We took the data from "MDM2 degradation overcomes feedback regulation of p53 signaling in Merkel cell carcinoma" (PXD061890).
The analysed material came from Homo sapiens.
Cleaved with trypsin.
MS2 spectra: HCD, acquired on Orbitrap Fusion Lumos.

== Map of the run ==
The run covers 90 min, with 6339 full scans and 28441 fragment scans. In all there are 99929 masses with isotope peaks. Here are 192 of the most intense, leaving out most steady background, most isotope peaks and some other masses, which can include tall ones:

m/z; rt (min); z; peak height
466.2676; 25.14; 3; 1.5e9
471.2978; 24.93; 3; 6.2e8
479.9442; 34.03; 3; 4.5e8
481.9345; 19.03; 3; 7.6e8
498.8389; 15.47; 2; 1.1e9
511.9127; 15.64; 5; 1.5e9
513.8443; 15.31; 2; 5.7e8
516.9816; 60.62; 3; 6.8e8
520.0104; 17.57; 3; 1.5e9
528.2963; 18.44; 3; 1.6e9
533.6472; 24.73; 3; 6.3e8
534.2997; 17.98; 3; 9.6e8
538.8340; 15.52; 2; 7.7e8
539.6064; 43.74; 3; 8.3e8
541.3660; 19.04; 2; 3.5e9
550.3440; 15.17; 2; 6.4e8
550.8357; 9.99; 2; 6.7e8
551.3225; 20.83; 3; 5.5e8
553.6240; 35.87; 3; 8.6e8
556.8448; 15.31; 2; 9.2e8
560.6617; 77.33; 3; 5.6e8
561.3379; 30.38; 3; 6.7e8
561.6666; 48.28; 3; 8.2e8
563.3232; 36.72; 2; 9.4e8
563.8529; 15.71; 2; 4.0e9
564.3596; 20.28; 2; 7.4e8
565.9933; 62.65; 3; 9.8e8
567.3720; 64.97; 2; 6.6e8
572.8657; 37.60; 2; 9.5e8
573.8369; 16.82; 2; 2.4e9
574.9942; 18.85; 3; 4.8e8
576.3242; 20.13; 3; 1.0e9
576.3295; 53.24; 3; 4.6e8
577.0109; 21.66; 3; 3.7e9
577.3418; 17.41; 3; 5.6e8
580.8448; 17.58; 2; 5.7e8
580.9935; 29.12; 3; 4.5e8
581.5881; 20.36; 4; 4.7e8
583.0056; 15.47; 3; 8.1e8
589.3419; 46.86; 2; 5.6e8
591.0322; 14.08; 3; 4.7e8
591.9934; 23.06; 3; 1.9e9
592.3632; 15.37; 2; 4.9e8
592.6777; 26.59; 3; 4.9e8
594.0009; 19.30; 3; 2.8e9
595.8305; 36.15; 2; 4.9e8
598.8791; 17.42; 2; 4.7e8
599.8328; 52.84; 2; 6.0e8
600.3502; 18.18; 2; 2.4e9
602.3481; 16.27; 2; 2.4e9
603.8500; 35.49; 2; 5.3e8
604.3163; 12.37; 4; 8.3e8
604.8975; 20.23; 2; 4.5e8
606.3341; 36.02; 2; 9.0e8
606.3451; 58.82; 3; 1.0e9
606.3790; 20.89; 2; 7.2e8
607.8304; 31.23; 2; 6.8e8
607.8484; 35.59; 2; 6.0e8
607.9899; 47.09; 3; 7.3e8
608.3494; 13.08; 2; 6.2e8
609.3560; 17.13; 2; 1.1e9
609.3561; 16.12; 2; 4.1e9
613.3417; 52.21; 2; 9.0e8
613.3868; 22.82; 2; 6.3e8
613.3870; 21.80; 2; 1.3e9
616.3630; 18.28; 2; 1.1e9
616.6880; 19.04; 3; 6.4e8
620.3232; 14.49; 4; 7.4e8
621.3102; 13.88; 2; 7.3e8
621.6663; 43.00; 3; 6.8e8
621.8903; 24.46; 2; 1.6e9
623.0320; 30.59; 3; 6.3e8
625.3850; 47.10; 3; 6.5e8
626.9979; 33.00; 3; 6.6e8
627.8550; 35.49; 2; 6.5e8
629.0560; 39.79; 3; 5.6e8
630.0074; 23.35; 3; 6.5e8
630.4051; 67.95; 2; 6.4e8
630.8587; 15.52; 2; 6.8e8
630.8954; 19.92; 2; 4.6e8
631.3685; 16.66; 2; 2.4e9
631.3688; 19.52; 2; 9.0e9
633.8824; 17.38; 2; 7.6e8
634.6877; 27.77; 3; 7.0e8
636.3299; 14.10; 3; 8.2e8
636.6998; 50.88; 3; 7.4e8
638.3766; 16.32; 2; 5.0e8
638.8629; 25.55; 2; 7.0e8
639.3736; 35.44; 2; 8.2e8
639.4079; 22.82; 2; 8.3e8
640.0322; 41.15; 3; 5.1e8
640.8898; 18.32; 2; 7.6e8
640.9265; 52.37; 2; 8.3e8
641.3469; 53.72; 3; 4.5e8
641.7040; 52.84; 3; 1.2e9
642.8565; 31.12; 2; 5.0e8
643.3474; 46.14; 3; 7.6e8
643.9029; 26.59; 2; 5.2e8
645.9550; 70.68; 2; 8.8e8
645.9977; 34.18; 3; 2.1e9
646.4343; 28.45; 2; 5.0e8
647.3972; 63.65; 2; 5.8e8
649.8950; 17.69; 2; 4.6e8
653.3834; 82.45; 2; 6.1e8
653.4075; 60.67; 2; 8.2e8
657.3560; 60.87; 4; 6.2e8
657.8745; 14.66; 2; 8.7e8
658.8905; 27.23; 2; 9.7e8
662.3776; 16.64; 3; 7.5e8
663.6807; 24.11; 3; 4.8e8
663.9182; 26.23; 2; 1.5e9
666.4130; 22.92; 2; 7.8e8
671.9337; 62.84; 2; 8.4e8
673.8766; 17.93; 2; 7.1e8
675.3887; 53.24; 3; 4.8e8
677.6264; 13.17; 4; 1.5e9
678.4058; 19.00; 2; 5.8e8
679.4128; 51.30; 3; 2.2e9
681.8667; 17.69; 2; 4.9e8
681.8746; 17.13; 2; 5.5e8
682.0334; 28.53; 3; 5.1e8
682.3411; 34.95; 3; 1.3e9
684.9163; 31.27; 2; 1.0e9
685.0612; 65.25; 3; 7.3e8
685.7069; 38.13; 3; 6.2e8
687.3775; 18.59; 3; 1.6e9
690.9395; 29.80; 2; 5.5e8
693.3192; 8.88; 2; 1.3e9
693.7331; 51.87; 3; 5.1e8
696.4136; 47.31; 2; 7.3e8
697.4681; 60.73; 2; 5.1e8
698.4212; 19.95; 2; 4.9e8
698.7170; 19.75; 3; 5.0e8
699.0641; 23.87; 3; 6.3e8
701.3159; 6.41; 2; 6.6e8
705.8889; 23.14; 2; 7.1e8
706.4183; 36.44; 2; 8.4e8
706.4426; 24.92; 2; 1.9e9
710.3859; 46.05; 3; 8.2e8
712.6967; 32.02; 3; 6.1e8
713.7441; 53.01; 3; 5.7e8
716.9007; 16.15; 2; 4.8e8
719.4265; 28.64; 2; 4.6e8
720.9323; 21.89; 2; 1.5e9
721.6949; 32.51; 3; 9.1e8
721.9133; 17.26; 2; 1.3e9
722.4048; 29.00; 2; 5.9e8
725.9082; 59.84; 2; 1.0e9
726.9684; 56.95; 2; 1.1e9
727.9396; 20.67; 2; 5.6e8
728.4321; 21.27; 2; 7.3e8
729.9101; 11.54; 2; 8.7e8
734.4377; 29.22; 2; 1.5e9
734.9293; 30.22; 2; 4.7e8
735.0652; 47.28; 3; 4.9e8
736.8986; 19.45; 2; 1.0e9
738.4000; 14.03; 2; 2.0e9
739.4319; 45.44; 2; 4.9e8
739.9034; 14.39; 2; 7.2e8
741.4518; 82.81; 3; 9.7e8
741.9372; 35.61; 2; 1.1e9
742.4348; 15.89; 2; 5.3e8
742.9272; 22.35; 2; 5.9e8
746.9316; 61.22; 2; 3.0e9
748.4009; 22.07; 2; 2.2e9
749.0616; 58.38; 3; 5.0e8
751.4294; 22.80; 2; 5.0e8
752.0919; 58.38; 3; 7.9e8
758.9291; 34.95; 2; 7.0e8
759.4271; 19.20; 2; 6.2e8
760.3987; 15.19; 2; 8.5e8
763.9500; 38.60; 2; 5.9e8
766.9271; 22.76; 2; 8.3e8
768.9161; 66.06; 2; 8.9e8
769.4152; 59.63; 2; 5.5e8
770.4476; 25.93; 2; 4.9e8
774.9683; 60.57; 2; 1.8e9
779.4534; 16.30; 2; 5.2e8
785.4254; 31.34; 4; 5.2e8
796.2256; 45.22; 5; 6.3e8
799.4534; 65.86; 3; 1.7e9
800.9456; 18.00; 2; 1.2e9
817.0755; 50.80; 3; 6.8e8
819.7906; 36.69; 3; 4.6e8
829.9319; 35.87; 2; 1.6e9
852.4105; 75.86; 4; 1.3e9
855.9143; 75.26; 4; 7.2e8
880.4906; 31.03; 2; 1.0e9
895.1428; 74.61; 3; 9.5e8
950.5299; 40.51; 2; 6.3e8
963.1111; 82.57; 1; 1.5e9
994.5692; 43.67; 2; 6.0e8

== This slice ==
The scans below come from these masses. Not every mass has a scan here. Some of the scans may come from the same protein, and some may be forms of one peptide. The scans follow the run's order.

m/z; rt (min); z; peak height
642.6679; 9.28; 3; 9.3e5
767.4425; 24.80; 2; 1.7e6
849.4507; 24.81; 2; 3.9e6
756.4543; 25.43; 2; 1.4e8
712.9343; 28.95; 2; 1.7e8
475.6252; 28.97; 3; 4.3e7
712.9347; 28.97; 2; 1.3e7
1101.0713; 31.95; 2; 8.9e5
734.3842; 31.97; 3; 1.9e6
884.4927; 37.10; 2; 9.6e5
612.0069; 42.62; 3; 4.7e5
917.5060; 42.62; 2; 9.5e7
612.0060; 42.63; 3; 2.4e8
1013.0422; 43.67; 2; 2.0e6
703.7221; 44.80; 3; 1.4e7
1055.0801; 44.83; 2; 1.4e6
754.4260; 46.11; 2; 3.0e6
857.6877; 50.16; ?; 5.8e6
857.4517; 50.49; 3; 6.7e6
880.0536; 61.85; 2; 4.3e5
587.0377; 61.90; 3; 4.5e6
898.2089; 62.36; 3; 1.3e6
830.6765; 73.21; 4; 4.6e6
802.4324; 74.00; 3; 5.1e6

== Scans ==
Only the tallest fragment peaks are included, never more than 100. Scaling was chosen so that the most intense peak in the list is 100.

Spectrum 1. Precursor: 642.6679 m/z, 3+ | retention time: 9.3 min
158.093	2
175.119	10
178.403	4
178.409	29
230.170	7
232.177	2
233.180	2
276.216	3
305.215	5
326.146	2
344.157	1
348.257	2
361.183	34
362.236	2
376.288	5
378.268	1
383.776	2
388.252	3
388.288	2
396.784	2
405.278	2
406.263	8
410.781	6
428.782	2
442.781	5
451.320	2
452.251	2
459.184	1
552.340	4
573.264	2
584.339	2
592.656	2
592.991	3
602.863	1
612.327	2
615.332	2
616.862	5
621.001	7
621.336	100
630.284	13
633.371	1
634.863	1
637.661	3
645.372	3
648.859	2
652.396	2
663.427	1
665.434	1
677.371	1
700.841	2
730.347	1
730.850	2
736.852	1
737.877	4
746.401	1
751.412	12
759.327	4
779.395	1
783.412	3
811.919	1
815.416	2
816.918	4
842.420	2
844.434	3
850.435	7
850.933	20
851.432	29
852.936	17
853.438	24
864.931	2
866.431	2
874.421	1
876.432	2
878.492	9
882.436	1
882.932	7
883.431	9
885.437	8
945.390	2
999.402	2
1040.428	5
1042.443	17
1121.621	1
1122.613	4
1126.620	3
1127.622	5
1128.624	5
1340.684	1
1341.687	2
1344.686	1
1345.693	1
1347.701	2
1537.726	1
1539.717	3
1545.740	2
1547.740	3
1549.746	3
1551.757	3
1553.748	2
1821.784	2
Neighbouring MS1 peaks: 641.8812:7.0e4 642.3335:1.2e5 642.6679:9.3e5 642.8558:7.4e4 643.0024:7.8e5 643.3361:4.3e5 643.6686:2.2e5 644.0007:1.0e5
Candidates: {"(tmtpro)-M(ox)K(tmtpro)PGEEGPDGER": "99%"}
Protein: Retinoic acid-induced protein 1 (RAI1, Q7Z5J4)
Fragment matches:
m/z 158.093: y1-NH3
m/z 175.119: y1
m/z 305.215: tag ion
m/z 344.157: y3-NH3
m/z 361.183: y3
m/z 442.781: b2^2
m/z 452.251: b1
m/z 459.184: y4-NH3
m/z 573.264: y5
m/z 584.339: b5^2
m/z 621.336: p-CH4SO^3
m/z 630.284: y6
m/z 648.859: b6^2
m/z 677.371: b7^2
m/z 737.877: y11^2
m/z 759.327: y7
m/z 783.412: b9^2
m/z 811.919: b10^2
m/z 945.390: y9
m/z 1042.443: y10

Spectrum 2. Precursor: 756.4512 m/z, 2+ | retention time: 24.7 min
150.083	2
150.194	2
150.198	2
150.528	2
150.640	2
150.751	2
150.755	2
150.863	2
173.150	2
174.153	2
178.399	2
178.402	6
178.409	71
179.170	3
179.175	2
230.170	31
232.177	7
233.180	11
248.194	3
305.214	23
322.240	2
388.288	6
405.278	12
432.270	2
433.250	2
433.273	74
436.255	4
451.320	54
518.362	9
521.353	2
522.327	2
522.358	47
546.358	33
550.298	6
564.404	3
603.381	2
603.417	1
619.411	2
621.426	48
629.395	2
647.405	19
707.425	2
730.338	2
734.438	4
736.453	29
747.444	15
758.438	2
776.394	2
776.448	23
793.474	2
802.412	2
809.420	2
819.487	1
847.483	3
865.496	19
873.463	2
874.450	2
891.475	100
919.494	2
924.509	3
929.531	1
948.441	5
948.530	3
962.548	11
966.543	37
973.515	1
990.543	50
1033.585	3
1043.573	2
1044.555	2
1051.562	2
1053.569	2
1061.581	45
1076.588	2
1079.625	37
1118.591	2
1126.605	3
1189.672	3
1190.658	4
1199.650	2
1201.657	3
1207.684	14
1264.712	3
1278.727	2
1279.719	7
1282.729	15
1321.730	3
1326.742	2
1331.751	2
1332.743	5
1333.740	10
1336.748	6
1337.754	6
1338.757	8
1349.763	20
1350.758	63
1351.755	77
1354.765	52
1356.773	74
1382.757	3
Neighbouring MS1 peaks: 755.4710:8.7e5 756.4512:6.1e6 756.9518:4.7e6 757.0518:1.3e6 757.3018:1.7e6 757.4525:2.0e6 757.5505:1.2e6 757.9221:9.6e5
Candidates: {"(tmtpro)-QLTEDVAK(tmtpro)": "99%"}
Protein: Deubiquitinase OTUD6B (OTUD6B, Q8N6M0)
Fragment matches:
m/z 305.214: tag ion
m/z 405.278: a1
m/z 433.250: y5^2
m/z 433.273: b1
m/z 451.320: y1
m/z 518.362: a2
m/z 522.358: y2
m/z 546.358: b2
m/z 603.417: y3-H2O
m/z 619.411: a3
m/z 621.426: y3
m/z 629.395: b3-H2O
m/z 647.405: b3
m/z 736.453: y4
m/z 747.444: p-H2O^2
m/z 758.438: b4-H2O
m/z 776.448: b4
m/z 847.483: y5-H2O
m/z 865.496: y5
m/z 873.463: b5-H2O
m/z 874.450: b5-NH3
m/z 891.475: b5
m/z 948.530: y6-H2O
m/z 962.548: a6
m/z 966.543: y6
m/z 973.515: b6-NH3
m/z 990.543: b6
m/z 1033.585: a7
m/z 1043.573: b7-H2O
m/z 1044.555: b7-NH3
m/z 1061.581: b7
m/z 1079.625: y7

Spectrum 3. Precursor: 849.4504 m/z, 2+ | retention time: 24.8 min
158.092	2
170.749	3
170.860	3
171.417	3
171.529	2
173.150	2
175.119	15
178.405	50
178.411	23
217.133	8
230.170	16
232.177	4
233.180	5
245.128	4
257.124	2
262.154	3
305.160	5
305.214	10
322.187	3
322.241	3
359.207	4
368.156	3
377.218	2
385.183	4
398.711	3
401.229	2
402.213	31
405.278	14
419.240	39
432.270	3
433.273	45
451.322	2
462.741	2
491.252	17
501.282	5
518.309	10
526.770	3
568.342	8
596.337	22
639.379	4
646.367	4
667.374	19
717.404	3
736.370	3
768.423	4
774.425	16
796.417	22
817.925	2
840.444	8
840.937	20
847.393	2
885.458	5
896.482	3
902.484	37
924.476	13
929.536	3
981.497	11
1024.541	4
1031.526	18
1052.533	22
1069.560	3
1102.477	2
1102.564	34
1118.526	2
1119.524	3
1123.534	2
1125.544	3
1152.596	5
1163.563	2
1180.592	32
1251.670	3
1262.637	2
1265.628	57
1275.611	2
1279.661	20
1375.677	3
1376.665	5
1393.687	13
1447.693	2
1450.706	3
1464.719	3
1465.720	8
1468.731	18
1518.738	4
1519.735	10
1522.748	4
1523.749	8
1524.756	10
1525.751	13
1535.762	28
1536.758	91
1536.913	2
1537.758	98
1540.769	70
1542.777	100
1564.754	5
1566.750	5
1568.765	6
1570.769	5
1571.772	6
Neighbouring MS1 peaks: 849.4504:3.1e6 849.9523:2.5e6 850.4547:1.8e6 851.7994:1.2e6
Candidates: {"(tmtpro)-QYAEQGAQVPFR": "99%"}
Protein: Retinoic acid-induced protein 1 (RAI1, Q7Z5J4)
Fragment matches:
m/z 158.092: y1-NH3
m/z 175.119: y1
m/z 217.133: PF-CO internal
m/z 245.128: PF internal
m/z 257.124: QGA internal
m/z 305.160: y2-NH3
m/z 305.214: tag ion
m/z 322.187: y2
m/z 359.207: y6^2
m/z 385.183: QGAQ internal
m/z 401.229: y3-H2O
m/z 402.213: y3-NH3
m/z 405.278: a1
m/z 419.240: y3
m/z 433.273: b1
m/z 501.282: y4-NH3
m/z 518.309: y4
m/z 568.342: a2
m/z 596.337: b2
m/z 639.379: a3
m/z 646.367: y5
m/z 667.374: b3
m/z 717.404: y6
m/z 768.423: a4
m/z 774.425: y7
m/z 796.417: b4
m/z 840.444: p-H2O^2
m/z 840.937: p-NH3^2
m/z 885.458: y8-NH3
m/z 896.482: a5
m/z 902.484: y8
m/z 924.476: b5
m/z 981.497: b6
m/z 1024.541: a7
m/z 1031.526: y9
m/z 1052.533: b7
m/z 1102.564: y10
m/z 1152.596: a8
m/z 1163.563: b8-NH3
m/z 1180.592: b8
m/z 1251.670: a9
m/z 1262.637: b9-NH3
m/z 1265.628: y11
m/z 1279.661: b9

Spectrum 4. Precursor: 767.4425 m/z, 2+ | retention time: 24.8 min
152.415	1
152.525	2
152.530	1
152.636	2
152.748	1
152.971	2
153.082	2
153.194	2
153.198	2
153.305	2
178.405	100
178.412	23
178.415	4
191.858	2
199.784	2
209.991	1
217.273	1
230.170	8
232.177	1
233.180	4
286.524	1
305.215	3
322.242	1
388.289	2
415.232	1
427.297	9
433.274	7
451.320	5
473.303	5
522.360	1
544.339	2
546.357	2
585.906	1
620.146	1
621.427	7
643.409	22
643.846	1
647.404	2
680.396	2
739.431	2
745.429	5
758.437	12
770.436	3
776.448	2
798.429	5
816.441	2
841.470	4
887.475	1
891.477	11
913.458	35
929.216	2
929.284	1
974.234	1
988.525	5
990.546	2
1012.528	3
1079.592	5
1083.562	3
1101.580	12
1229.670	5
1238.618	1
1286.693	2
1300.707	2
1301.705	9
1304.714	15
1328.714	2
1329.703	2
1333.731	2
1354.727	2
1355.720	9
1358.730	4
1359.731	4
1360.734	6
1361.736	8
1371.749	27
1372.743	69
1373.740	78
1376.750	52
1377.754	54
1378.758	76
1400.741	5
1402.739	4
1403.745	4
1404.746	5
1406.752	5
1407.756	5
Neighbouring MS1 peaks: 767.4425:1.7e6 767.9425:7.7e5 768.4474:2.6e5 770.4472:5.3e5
Candidates: {"(tmtpro)-QLTEDVAK(tmtpro), carrying a sodium ion in place of a proton (+21.982 Da) at an undetermined site": "40%"}
Protein: Deubiquitinase OTUD6B (OTUD6B, Q8N6M0), if the peptide is right
Fragment matches:
m/z 305.215: tag ion
m/z 433.274: b1
m/z 451.320: y1
m/z 522.360: y2
m/z 546.357: b2
m/z 621.427: y3
m/z 647.404: b3
m/z 758.437: y4
m/z 776.448: b4
m/z 887.475: y5
m/z 913.458: b5
m/z 988.525: y6
m/z 1012.528: b6
m/z 1083.562: b7

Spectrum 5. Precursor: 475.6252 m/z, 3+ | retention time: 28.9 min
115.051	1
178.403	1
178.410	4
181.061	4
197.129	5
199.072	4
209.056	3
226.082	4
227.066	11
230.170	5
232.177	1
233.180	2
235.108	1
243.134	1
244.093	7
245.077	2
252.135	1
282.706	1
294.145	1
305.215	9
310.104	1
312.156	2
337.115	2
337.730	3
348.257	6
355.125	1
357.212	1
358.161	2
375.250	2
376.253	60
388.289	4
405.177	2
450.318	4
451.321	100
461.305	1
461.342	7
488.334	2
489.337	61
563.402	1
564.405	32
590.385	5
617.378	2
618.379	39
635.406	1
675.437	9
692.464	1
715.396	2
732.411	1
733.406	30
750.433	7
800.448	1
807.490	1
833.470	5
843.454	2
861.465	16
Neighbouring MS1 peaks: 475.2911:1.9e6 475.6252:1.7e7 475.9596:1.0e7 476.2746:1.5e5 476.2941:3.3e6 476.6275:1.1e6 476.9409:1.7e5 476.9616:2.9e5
Candidates: {"(tmtpro)-AIEDQLK(tmtpro)": "99%"}
Protein: Deubiquitinase OTUD6B (OTUD6B, Q8N6M0)
Fragment matches:
m/z 227.066: ED-H2O internal
m/z 243.134: IE internal
m/z 244.093: DQ internal
m/z 245.077: ED internal
m/z 282.706: y2^2
m/z 305.215: tag ion
m/z 348.257: a1
m/z 358.161: IED internal
m/z 376.253: b1
m/z 451.321: y1
m/z 461.342: a2
m/z 489.337: b2
m/z 564.405: y2
m/z 590.385: a3
m/z 618.379: b3
m/z 675.437: y3-NH3
m/z 692.464: y3
m/z 715.396: b4-H2O
m/z 733.406: b4
m/z 807.490: y4
m/z 833.470: a5
m/z 843.454: b5-H2O
m/z 861.465: b5

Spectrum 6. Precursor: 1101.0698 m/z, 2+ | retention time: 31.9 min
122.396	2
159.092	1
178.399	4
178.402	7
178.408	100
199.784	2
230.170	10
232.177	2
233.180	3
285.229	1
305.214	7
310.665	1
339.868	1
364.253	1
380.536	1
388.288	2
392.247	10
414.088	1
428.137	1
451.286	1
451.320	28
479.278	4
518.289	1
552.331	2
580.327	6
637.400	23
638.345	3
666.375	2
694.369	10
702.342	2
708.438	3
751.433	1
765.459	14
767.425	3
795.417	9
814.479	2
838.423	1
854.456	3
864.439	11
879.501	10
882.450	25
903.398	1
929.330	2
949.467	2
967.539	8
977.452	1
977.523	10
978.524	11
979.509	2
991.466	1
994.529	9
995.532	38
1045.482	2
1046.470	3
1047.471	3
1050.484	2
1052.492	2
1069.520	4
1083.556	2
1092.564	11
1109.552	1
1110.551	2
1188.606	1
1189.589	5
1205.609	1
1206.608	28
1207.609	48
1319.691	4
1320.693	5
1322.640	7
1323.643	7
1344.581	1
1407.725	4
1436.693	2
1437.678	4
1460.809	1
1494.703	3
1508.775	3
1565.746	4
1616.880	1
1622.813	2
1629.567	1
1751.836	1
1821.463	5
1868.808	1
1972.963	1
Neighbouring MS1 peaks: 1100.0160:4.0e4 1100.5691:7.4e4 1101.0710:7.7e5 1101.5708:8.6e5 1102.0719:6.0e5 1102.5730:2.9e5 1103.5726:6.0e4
Candidates: {"(tmtpro)-SSTNTSLPDDNGAWK(tmtpro)": "99%"}
Protein: NK-tumor recognition protein (NKTR, P30414)
Fragment matches:
m/z 159.092: imm W
m/z 305.214: tag ion
m/z 364.253: a1
m/z 392.247: b1
m/z 451.286: a2
m/z 451.320: y1
m/z 479.278: b2
m/z 552.331: a3
m/z 580.327: b3
m/z 637.400: y2
m/z 666.375: a4
m/z 694.369: b4
m/z 708.438: y3
m/z 765.459: y4
m/z 767.425: a5
m/z 795.417: b5
m/z 854.456: a6
m/z 864.439: b6-H2O
m/z 879.501: y5
m/z 882.450: b6
m/z 967.539: a7
m/z 977.523: b7-H2O
m/z 978.524: b7-H2O 13C
m/z 994.529: y6
m/z 995.532: b7
m/z 1109.552: y7
m/z 1188.606: y8-H2O
m/z 1206.608: y8
m/z 1207.609: b9
m/z 1319.691: y9
m/z 1320.693: y9 13C
m/z 1322.640: b10
m/z 1323.643: b10 13C
m/z 1436.693: b11

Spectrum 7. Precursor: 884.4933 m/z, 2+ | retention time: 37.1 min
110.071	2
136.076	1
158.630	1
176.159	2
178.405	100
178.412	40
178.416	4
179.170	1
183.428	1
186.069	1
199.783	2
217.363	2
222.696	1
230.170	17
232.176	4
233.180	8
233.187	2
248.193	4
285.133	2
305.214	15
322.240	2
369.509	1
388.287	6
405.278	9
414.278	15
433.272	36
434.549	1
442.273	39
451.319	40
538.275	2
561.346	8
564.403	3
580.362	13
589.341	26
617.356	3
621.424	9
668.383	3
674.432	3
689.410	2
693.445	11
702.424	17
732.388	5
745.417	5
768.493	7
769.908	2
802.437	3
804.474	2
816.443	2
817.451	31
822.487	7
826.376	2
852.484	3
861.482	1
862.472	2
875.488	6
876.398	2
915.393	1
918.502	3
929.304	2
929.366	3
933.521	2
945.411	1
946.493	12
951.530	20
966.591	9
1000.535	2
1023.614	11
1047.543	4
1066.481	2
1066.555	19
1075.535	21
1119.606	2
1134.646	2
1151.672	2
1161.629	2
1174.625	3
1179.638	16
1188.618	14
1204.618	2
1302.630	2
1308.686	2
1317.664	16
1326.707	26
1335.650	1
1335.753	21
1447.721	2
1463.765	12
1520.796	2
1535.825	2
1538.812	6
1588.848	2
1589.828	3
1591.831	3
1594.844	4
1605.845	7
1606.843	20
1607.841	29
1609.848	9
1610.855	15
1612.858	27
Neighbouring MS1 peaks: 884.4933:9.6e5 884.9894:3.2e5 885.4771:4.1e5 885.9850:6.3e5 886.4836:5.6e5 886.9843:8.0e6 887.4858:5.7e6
Candidates: {"(tmtpro)-HFIDEELEK(tmtpro)": "99%"}
Protein: Histone-lysine N-methyltransferase SETDB1 (SETDB1, Q15047)
Fragment matches:
m/z 110.071: imm H
m/z 305.214: tag ion
m/z 414.278: a1
m/z 442.273: b1
m/z 451.319: y1
m/z 538.275: b6^2
m/z 561.346: a2
m/z 580.362: y2
m/z 589.341: b2
m/z 674.432: a3
m/z 693.445: y3
m/z 702.424: b3
m/z 804.474: y4-H2O
m/z 817.451: b4
m/z 822.487: y4
m/z 875.488: p-H2O^2
m/z 918.502: a5
m/z 933.521: y5-H2O
m/z 946.493: b5
m/z 951.530: y5
m/z 1047.543: a6
m/z 1066.555: y6
m/z 1075.535: b6
m/z 1161.629: y7-H2O
m/z 1179.638: y7
m/z 1188.618: b7
m/z 1317.664: b8
m/z 1326.707: y8

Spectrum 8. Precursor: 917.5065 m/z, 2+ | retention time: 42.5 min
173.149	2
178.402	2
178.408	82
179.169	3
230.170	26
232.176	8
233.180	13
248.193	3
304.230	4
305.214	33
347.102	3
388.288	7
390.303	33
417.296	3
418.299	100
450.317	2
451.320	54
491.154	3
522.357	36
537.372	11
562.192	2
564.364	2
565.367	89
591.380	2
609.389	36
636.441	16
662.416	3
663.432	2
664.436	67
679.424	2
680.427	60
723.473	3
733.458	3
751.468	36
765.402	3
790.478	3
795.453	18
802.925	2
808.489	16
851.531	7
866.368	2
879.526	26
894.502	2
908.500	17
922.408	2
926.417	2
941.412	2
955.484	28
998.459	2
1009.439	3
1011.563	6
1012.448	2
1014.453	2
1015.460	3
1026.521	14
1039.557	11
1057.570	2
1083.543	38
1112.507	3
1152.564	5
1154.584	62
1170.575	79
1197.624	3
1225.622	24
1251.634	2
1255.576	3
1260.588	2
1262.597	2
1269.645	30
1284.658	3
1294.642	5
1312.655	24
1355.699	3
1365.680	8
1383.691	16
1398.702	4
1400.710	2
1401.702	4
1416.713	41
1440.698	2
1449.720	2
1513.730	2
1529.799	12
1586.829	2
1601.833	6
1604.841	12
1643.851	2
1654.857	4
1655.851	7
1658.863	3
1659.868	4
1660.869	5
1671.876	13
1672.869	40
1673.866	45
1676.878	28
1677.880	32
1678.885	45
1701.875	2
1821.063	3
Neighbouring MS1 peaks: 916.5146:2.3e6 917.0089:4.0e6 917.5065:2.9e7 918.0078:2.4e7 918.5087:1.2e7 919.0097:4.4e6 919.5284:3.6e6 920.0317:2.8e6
Candidates: {"(tmtpro)-LFVSGAC(cam)DASAK(tmtpro)": "99%"}
Protein: Guanine nucleotide-binding protein G(I)/G(S)/G(T) subunit beta-1 (GNB1, P62873)
Fragment matches:
m/z 305.214: tag ion
m/z 347.102: AC(cam)D internal
m/z 390.303: a1
m/z 418.299: b1
m/z 451.320: y1
m/z 522.357: y2
m/z 537.372: a2
m/z 565.367: b2
m/z 591.380: y3-H2O
m/z 609.389: y3
m/z 636.441: a3
m/z 662.416: y4-H2O
m/z 664.436: b3
m/z 680.427: y4
m/z 723.473: a4
m/z 733.458: b4-H2O
m/z 751.468: b4
m/z 790.478: b5-H2O
m/z 795.453: y5
m/z 808.489: b5
m/z 851.531: a6
m/z 879.526: b6
m/z 908.500: p-H2O^2
m/z 955.484: y6
m/z 1011.563: a7
m/z 1026.521: y7
m/z 1039.557: b7
m/z 1083.543: y8
m/z 1152.564: y9-H2O
m/z 1154.584: b8
m/z 1170.575: y9
m/z 1197.624: a9
m/z 1225.622: b9
m/z 1251.634: y10-H2O
m/z 1269.645: y10
m/z 1284.658: a10
m/z 1294.642: b10-H2O
m/z 1312.655: b10
m/z 1355.699: a11
m/z 1365.680: b11-H2O
m/z 1383.691: b11
m/z 1398.702: y11-H2O
m/z 1416.713: y11

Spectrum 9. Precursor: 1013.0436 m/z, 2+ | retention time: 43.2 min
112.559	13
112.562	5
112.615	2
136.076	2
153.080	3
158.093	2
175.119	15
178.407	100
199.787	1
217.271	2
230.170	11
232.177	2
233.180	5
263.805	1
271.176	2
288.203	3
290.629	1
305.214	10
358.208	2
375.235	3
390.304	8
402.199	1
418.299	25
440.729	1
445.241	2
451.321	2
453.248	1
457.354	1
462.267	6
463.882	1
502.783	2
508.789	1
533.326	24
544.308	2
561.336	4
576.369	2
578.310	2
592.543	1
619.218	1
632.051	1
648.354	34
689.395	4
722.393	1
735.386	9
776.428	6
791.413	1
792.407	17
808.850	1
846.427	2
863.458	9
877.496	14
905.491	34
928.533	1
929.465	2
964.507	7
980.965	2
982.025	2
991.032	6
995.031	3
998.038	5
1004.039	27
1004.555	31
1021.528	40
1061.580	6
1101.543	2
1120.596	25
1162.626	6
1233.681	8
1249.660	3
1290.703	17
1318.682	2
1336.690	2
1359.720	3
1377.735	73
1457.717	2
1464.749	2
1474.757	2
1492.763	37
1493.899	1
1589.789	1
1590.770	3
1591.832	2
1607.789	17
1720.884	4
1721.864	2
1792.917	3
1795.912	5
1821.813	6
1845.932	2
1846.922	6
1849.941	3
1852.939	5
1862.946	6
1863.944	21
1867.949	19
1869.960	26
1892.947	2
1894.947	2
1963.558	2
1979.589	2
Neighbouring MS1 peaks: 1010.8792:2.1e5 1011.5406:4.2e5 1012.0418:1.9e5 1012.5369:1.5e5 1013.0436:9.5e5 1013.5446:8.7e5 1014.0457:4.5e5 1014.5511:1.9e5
Candidates: {"(tmtpro)-LDDSGIVGTSSQVSSLR": "99%"}
Protein: Isoform 2 of Protein FAM221A (FAM221A, A4D161-2)
Fragment matches:
m/z 158.093: y1-NH3
m/z 175.119: y1
m/z 271.176: y2-NH3
m/z 288.203: y2
m/z 305.214: tag ion
m/z 358.208: y3-NH3
m/z 375.235: y3
m/z 390.304: a1
m/z 402.199: SSQV internal
m/z 418.299: b1
m/z 445.241: y4-NH3
m/z 462.267: y4
m/z 533.326: b2
m/z 544.308: y5-NH3
m/z 561.336: y5
m/z 648.354: b3
m/z 689.395: y6
m/z 735.386: b4
m/z 776.428: y7
m/z 792.407: b5
m/z 846.427: y8-NH3
m/z 863.458: y8
m/z 877.496: a6
m/z 905.491: b6
m/z 964.507: y9
m/z 1004.039: p-H2O^2
m/z 1004.555: b7
m/z 1021.528: y10
m/z 1061.580: b8
m/z 1120.596: y11
m/z 1162.626: b9
m/z 1233.681: y12
m/z 1249.660: b10
m/z 1290.703: y13
m/z 1318.682: b11-H2O
m/z 1336.690: b11
m/z 1359.720: y14-H2O
m/z 1377.735: y14
m/z 1464.749: b12
m/z 1474.757: y15-H2O
m/z 1492.763: y15
m/z 1589.789: y16-H2O
m/z 1590.770: y16-NH3
m/z 1607.789: y16

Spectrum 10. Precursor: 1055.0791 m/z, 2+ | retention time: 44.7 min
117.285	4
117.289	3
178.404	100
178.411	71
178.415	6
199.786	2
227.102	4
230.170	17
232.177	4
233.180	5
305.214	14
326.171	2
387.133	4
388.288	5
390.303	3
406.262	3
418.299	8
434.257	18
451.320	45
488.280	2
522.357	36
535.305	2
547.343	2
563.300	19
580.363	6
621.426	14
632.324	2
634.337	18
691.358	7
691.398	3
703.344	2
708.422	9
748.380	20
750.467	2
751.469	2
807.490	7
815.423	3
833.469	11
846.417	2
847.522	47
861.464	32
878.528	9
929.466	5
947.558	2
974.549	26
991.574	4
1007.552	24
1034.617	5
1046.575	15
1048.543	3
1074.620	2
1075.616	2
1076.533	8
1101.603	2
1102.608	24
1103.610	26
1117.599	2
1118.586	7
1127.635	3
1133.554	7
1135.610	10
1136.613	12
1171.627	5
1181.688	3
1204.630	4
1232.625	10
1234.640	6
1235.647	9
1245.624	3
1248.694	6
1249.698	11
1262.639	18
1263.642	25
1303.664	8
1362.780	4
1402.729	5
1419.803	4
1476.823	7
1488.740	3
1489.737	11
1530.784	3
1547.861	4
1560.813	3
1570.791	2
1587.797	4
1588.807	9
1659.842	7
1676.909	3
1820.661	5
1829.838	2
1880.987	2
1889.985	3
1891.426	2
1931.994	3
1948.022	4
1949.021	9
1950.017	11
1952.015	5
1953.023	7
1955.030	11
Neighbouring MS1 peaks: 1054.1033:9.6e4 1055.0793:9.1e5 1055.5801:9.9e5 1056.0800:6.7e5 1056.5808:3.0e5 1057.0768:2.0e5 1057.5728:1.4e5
Candidates: {"(tmtpro)-EEAGGLLQC(cam)PEVAK(tmtpro)": "99%"}
Protein: Retinoic acid-induced protein 1 (RAI1, Q7Z5J4)
Fragment matches:
m/z 227.102: PE internal
m/z 305.214: tag ion
m/z 326.171: PEV internal
m/z 387.133: C(cam)PE internal
m/z 406.262: a1
m/z 434.257: b1
m/z 451.320: y1
m/z 522.357: y2
m/z 535.305: a2
m/z 563.300: b2
m/z 621.426: y3
m/z 634.337: b3
m/z 691.358: b4
m/z 748.380: b5
m/z 750.467: y4
m/z 833.469: a6
m/z 847.522: y5
m/z 861.464: b6
m/z 974.549: b7
m/z 1007.552: y6
m/z 1046.575: p-NH3^2
m/z 1102.608: b8
m/z 1103.610: b8 13C
m/z 1117.599: y7-H2O
m/z 1118.586: y7-NH3
m/z 1135.610: y7
m/z 1136.613: y7 13C
m/z 1234.640: a9
m/z 1235.647: a9 13C
m/z 1248.694: y8
m/z 1262.639: b9
m/z 1263.642: b9 13C
m/z 1488.740: b11
m/z 1587.797: b12

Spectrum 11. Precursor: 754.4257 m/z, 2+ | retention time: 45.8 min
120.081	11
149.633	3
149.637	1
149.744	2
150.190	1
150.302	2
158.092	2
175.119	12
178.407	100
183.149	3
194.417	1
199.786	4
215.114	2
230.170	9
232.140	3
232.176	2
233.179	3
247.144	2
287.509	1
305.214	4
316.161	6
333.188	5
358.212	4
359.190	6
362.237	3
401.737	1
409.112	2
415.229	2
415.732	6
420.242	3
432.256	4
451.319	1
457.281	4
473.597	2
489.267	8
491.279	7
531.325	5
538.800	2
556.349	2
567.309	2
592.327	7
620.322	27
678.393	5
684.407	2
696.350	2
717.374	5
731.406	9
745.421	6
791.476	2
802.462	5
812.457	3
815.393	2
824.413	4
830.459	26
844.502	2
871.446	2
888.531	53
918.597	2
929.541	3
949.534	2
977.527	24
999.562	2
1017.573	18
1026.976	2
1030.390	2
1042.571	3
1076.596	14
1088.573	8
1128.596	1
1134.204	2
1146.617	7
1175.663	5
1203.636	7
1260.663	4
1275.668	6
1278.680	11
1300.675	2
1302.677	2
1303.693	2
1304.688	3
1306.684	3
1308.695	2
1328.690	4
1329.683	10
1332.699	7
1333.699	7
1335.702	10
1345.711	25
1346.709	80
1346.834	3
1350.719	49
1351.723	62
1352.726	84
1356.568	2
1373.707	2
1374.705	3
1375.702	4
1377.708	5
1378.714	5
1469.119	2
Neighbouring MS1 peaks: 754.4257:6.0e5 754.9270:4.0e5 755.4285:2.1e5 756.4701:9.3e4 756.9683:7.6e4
Candidates: {"(tmtpro)-GEEPIFVVTGR": "99%"}
Protein: RNA-binding E3 ubiquitin-protein ligase MEX3C (MEX3C, Q5U5Q3)
Fragment matches:
m/z 120.081: imm F
m/z 158.092: y1-NH3
m/z 175.119: y1
m/z 215.114: y2-NH3
m/z 232.140: y2
m/z 305.214: tag ion
m/z 316.161: y3-NH3
m/z 333.188: y3
m/z 358.212: PIF internal
m/z 362.237: b1
m/z 415.229: y4-NH3
m/z 432.256: y4
m/z 457.281: PIFV internal
m/z 491.279: b2
m/z 531.325: y5
m/z 556.349: PIFVV internal
m/z 592.327: a3
m/z 620.322: b3
m/z 678.393: y6
m/z 717.374: b4
m/z 745.421: p-H2O^2
m/z 791.476: y7
m/z 802.462: a5
m/z 830.459: b5
m/z 888.531: y8
m/z 949.534: a6
m/z 977.527: b6
m/z 999.562: y9-H2O
m/z 1017.573: y9
m/z 1076.596: b7
m/z 1128.596: y10-H2O
m/z 1146.617: y10
m/z 1175.663: b8

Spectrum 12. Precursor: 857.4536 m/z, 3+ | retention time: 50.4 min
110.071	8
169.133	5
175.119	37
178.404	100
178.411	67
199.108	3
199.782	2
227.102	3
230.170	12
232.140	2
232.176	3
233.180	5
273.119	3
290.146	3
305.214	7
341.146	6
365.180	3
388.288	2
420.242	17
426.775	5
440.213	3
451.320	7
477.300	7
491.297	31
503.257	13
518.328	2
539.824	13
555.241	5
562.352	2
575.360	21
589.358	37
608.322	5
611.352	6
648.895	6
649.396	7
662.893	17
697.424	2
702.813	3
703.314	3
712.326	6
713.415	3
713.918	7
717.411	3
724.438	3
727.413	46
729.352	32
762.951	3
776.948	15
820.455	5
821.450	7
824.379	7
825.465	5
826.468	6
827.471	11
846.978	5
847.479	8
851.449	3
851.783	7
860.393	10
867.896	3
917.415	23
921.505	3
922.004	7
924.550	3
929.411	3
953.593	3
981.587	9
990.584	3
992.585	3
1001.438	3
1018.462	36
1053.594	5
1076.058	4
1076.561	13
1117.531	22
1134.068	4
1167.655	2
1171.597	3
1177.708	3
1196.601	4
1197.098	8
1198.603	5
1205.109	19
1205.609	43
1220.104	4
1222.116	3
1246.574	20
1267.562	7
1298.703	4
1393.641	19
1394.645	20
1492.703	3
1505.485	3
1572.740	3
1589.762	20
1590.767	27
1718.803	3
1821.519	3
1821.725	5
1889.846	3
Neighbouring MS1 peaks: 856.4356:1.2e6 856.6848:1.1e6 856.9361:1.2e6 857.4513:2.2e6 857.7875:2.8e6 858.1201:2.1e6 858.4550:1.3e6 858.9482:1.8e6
Candidates: {"(tmtpro)-DK(tmtpro)EPVFEVTGMPENVDR": "99%"}
Protein: RNA-binding E3 ubiquitin-protein ligase MEX3C (MEX3C, Q5U5Q3) (or a close relative)
Fragment matches:
m/z 175.119: y1
m/z 199.108: EP-CO internal
m/z 227.102: EP internal
m/z 273.119: y2-NH3
m/z 290.146: y2
m/z 305.214: tag ion
m/z 341.146: PEN internal
m/z 365.180: y6^2
m/z 420.242: b1
m/z 426.775: b2^2
m/z 440.213: PENV internal
m/z 491.297: b3^2
m/z 503.257: y4
m/z 539.824: b4^2
m/z 555.241: PENVD internal
m/z 562.352: K(tmtpro)E internal
m/z 589.358: b5^2
m/z 662.893: b6^2
m/z 712.326: y6-NH3
m/z 727.413: b7^2
m/z 729.352: y6
m/z 776.948: b8^2
m/z 827.471: b9^2
m/z 846.978: b10-H2O^2
m/z 847.479: b10-H2O^2 13C
m/z 851.449: p-H2O^3
m/z 851.783: p-NH3^3
m/z 860.393: y7
m/z 917.415: y8
m/z 921.505: b11^2
m/z 953.593: a3
m/z 981.587: b3
m/z 1001.438: y9-NH3
m/z 1018.462: y9
m/z 1076.058: y16^2
m/z 1117.531: y10
m/z 1177.708: b5
m/z 1246.574: y11
m/z 1393.641: y12
m/z 1394.645: y12 13C
m/z 1492.703: y13
m/z 1572.740: y14-NH3
m/z 1589.762: y14
m/z 1590.767: y14 13C
m/z 1718.803: y15

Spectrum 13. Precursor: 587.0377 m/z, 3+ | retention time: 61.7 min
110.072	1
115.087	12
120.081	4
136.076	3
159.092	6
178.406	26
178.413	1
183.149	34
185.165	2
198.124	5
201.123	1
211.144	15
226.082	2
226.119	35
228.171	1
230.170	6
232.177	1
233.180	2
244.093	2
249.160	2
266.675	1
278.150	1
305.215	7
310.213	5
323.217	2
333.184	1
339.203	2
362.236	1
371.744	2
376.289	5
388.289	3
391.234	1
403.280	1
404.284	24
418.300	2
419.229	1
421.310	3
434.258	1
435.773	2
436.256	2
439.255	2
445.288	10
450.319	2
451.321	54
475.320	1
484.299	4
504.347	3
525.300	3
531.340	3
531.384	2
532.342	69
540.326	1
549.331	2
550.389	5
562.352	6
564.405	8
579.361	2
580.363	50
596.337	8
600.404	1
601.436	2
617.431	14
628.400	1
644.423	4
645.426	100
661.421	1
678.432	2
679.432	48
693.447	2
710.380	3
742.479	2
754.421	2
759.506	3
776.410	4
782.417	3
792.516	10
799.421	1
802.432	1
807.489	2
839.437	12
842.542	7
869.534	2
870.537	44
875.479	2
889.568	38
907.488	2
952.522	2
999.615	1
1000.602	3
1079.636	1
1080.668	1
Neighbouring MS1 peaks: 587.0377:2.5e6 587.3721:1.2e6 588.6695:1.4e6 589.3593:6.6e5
Candidates: {"(tmtpro)-VQLPQPLVEK(tmtpro)": "99%"}
Protein: Serine/threonine-protein kinase WNK2 (WNK2, Q9Y3S1)
Fragment matches:
m/z 183.149: LP-CO internal
m/z 198.124: PQ-CO internal
m/z 211.144: LP internal
m/z 226.119: PQ internal
m/z 305.215: tag ion
m/z 310.213: PLV internal
m/z 339.203: QLP internal
m/z 376.289: a1
m/z 404.284: b1
m/z 436.256: LPQP internal
m/z 439.255: PLVE internal
m/z 445.288: y5^2
m/z 451.321: y1
m/z 504.347: a2
m/z 532.342: b2
m/z 549.331: y7-NH3^2
m/z 562.352: y2-H2O
m/z 580.363: y2
m/z 617.431: a3
m/z 628.400: b3-NH3
m/z 645.426: b3
m/z 661.421: y3-H2O
m/z 679.432: y3
m/z 742.479: b4
m/z 792.516: y4
m/z 842.542: a5
m/z 870.537: b5
m/z 889.568: y5
m/z 999.615: y6-H2O
m/z 1000.602: y6-NH3
m/z 1080.668: b7

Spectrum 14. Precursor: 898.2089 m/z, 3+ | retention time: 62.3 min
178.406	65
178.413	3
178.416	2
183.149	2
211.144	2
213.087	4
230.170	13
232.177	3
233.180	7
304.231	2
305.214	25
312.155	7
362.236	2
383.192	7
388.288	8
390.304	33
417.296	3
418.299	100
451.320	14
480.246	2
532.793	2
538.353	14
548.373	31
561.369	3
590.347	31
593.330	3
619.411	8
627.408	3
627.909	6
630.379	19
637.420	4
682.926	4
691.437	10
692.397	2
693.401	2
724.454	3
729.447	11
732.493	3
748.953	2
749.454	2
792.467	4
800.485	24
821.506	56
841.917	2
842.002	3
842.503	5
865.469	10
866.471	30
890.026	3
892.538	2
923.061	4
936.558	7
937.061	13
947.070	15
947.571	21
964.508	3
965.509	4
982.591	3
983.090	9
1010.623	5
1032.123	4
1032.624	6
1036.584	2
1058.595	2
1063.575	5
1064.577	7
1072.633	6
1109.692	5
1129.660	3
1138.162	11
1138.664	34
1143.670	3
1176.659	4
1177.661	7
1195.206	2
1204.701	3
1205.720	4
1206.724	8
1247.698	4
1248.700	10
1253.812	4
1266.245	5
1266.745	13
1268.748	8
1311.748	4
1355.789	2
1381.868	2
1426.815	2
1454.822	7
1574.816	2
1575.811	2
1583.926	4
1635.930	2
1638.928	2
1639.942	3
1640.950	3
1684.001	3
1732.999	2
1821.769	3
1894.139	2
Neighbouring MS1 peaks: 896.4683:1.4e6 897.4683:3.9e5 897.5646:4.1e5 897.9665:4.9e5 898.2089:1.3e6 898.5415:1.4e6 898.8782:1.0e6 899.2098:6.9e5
Candidates: {"(tmtpro)-IPDVAPIVSDQK(tmtpro)PSVSK(tmtpro)": "99%"}
Protein: NK-tumor recognition protein (NKTR, P30414)
Fragment matches:
m/z 183.149: PI-CO internal
m/z 211.144: PI internal
m/z 213.087: PD internal
m/z 305.214: tag ion
m/z 312.155: PDV internal
m/z 383.192: PDVA internal
m/z 390.304: a1
m/z 418.299: b1
m/z 451.320: y1
m/z 480.246: PDVAP internal
m/z 538.353: y2
m/z 561.369: QK(tmtpro) internal
m/z 593.330: PDVAPI internal
m/z 619.411: y3-H2O
m/z 627.408: y6^2
m/z 630.379: b3
m/z 637.420: y3
m/z 682.926: y7-NH3^2
m/z 691.437: y7^2
m/z 724.454: y4
m/z 729.447: b4
m/z 748.953: y8^2
m/z 749.454: y8^2 13C
m/z 792.467: y9^2
m/z 800.485: b5
m/z 821.506: y5
m/z 842.002: y10^2
m/z 842.503: y10^2 13C
m/z 890.026: y11-NH3^2
m/z 892.538: p-NH3^3
m/z 936.558: b12^2
m/z 937.061: b12^2 13C
m/z 947.070: y12^2
m/z 947.571: y12^2 13C
m/z 982.591: y13^2
m/z 1010.623: b7
m/z 1032.123: y14^2
m/z 1032.624: y14^2 13C
m/z 1109.692: b8
m/z 1129.660: y16-NH3^2
m/z 1138.162: y16^2
m/z 1253.812: y6
m/z 1311.748: b10
m/z 1381.868: y7
m/z 1583.926: y9
Likely also present: (tmtpro)-GLDPYNVLAPK(tmtpro) (2+), giving y2 548.373, b3 590.347, y4 732.493, b6 964.508, b7 1063.575, b8 1176.659, y8 1205.720, b9 1247.698

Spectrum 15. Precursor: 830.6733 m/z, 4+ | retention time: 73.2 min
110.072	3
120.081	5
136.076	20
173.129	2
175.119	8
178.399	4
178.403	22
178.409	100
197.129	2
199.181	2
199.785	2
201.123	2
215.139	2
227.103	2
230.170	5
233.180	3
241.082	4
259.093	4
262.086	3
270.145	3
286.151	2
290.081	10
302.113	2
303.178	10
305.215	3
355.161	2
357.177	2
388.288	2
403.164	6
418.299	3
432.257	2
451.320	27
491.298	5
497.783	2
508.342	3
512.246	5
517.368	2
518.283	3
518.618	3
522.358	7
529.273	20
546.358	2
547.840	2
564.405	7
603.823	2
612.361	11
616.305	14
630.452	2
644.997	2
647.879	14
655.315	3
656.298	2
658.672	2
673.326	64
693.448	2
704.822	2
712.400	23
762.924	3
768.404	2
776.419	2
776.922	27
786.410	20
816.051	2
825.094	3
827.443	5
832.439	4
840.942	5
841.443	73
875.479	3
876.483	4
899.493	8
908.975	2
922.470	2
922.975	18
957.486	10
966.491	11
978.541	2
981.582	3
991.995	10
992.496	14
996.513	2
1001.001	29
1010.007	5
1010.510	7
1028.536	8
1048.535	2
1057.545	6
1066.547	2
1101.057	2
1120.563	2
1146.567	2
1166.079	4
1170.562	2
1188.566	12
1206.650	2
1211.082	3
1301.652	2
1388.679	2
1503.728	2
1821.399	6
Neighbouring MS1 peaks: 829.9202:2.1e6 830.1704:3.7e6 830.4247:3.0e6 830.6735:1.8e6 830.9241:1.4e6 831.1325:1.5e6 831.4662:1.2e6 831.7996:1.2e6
Candidates: {"(tmtpro)-K(tmtpro)EDLEAEEEYSSLC(cam)ELLGSPEQR": "90%"}
Protein: Retinoic acid-induced protein 1 (RAI1, Q7Z5J4)
Fragment matches:
m/z 136.076: imm Y
m/z 173.129: SL-CO internal
m/z 175.119: y1
m/z 201.123: SL internal
m/z 227.103: PE internal
m/z 241.082: EE-H2O internal
m/z 259.093: EE internal
m/z 262.086: C(cam)E-CO internal
m/z 286.151: y2-NH3
m/z 290.081: C(cam)E internal
m/z 303.178: y2
m/z 305.215: tag ion
m/z 355.161: PEQ internal
m/z 403.164: LC(cam)E internal
m/z 491.298: b3^2
m/z 512.246: y4-NH3
m/z 529.273: y4
m/z 547.840: b4^2
m/z 612.361: b5^2
m/z 616.305: y5
m/z 647.879: b6^2
m/z 655.315: y6-H2O
m/z 656.298: y6-NH3
m/z 673.326: y6
m/z 712.400: b7^2
m/z 768.404: y7-H2O
m/z 776.922: b8^2
m/z 786.410: y7
m/z 832.439: b9-H2O^2
m/z 841.443: b9^2
m/z 899.493: y8
m/z 922.975: b10^2
m/z 957.486: b11-H2O^2
m/z 966.491: b11^2
m/z 981.582: b3
m/z 1001.001: b12-H2O^2
m/z 1010.007: b12^2
m/z 1010.510: b12^2 13C
m/z 1028.536: y9
m/z 1057.545: b13-H2O^2
m/z 1066.547: b13^2
m/z 1146.567: b14^2
m/z 1170.562: y10-H2O
m/z 1188.566: y10
m/z 1211.082: b15^2
m/z 1301.652: y11
m/z 1388.679: y12

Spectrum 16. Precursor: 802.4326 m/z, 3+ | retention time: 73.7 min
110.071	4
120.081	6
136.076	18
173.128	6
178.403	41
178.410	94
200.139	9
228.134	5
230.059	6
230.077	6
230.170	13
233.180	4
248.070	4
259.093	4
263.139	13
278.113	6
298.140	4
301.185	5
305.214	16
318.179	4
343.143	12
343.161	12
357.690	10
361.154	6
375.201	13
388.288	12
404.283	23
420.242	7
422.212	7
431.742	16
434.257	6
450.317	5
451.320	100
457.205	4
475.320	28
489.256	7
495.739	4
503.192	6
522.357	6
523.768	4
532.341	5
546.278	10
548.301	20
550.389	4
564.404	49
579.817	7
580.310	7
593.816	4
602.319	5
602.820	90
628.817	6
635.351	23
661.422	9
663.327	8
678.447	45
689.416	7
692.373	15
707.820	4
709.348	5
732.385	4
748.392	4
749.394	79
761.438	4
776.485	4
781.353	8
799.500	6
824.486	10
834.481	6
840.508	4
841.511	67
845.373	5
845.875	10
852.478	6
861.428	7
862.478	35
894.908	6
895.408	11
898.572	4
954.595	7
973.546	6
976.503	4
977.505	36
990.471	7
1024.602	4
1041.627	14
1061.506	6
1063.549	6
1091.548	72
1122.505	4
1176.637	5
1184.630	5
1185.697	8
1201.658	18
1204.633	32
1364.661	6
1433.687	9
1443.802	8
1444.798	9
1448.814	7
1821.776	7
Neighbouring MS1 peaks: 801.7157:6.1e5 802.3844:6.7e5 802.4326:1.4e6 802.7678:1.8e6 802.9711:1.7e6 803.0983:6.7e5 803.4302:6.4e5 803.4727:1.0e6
Candidates: {"(tmtpro)-VAC(cam)GGLDNIC(cam)SIYNLK(tmtpro)": "99%"}
Protein: Guanine nucleotide-binding protein G(I)/G(S)/G(T) subunit beta-1 (GNB1, P62873) (or a close relative)
Fragment matches:
m/z 136.076: imm Y
m/z 200.139: NI-CO internal
m/z 228.134: NI internal
m/z 230.059: C(cam)S-H2O internal
m/z 230.077: DN internal
m/z 248.070: C(cam)S internal
m/z 278.113: YN internal
m/z 305.214: tag ion
m/z 343.143: IC(cam)S-H2O internal
m/z 343.161: LDN internal
m/z 361.154: IC(cam)S internal
m/z 404.283: b1
m/z 451.320: y1
m/z 475.320: b2
m/z 503.192: DNIC(cam) internal
m/z 564.404: y2
m/z 635.351: b3
m/z 661.422: y3-NH3
m/z 678.447: y3
m/z 692.373: b4
m/z 749.394: b5
m/z 824.486: y4-NH3
m/z 834.481: a6
m/z 841.511: y4
m/z 862.478: b6
m/z 954.595: y5
m/z 977.505: b7
m/z 1024.602: y6-NH3
m/z 1041.627: y6
m/z 1063.549: a8
m/z 1091.548: b8
m/z 1176.637: a9
m/z 1184.630: y7-NH3
m/z 1201.658: y7
m/z 1204.633: b9
m/z 1364.661: b10
m/z 1433.687: b11-H2O

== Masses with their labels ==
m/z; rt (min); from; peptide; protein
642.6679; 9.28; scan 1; (tmtpro)-M(ox)K(tmtpro)PGEEGPDGER; RAI1
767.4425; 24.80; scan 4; (tmtpro)-QLTEDVAK(tmtpro), carrying a sodium ion in place of a proton (+21.982 Da) at an undetermined site (only a guess); OTUD6B, if the peptide is right
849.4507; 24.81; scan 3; (tmtpro)-QYAEQGAQVPFR; RAI1
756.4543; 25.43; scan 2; (tmtpro)-QLTEDVAK(tmtpro); OTUD6B
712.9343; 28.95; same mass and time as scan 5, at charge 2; (tmtpro)-AIEDQLK(tmtpro); OTUD6B
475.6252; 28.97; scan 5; (tmtpro)-AIEDQLK(tmtpro); OTUD6B
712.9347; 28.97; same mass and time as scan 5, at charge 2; (tmtpro)-AIEDQLK(tmtpro); OTUD6B
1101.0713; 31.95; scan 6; (tmtpro)-SSTNTSLPDDNGAWK(tmtpro); NKTR
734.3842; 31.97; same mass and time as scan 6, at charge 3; (tmtpro)-SSTNTSLPDDNGAWK(tmtpro); NKTR
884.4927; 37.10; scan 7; (tmtpro)-HFIDEELEK(tmtpro); SETDB1
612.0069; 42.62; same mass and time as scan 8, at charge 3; (tmtpro)-LFVSGAC(cam)DASAK(tmtpro); GNB1
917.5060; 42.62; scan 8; (tmtpro)-LFVSGAC(cam)DASAK(tmtpro); GNB1
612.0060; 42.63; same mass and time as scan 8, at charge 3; (tmtpro)-LFVSGAC(cam)DASAK(tmtpro); GNB1
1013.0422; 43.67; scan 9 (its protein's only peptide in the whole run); (tmtpro)-LDDSGIVGTSSQVSSLR; FAM221A (rests on one peptide)
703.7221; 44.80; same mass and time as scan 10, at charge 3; (tmtpro)-EEAGGLLQC(cam)PEVAK(tmtpro); RAI1
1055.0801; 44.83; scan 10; (tmtpro)-EEAGGLLQC(cam)PEVAK(tmtpro); RAI1
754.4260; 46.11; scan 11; (tmtpro)-GEEPIFVVTGR; MEX3C
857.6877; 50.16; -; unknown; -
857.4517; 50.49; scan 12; (tmtpro)-DK(tmtpro)EPVFEVTGMPENVDR; MEX3C (or a close relative)
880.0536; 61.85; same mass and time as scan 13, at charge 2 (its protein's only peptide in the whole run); (tmtpro)-VQLPQPLVEK(tmtpro); WNK2 (rests on one peptide)
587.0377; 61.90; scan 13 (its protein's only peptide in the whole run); (tmtpro)-VQLPQPLVEK(tmtpro); WNK2 (rests on one peptide)
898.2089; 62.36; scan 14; (tmtpro)-IPDVAPIVSDQK(tmtpro)PSVSK(tmtpro); NKTR
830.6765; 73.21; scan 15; (tmtpro)-K(tmtpro)EDLEAEEEYSSLC(cam)ELLGSPEQR; RAI1
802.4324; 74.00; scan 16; (tmtpro)-VAC(cam)GGLDNIC(cam)SIYNLK(tmtpro); GNB1 (or a close relative)

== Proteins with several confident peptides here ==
- Scans 1, 3, 10 and 15: 4 peptides of Retinoic acid-induced protein 1 (RAI1, Q7Z5J4). These scans cover residues 156-167, 820-833, 862-884 and 949-960 of its 1906 residues.
- Scans 2 and 5: 2 peptides of Deubiquitinase OTUD6B (OTUD6B, Q8N6M0). These scans cover residues 47-54 and 162-168 of its 293 residues. Scan 4 may belong here too.
- Scans 6 and 14: 2 peptides of NK-tumor recognition protein (NKTR, P30414). These scans cover residues 312-328 and 935-949 of its 1462 residues.
- Scans 8 and 16: 2 peptides of Guanine nucleotide-binding protein G(I)/G(S)/G(T) subunit beta-1 (GNB1, P62873). These scans cover residues 112-127 and 198-209 of its 340 residues. 1 of the peptides could also come from a close relative.
- Scans 11 and 12: 2 peptides of RNA-binding E3 ubiquitin-protein ligase MEX3C (MEX3C, Q5U5Q3). These scans cover residues 272-282 and 366-382 of its 659 residues. 1 of the peptides could also come from a close relative.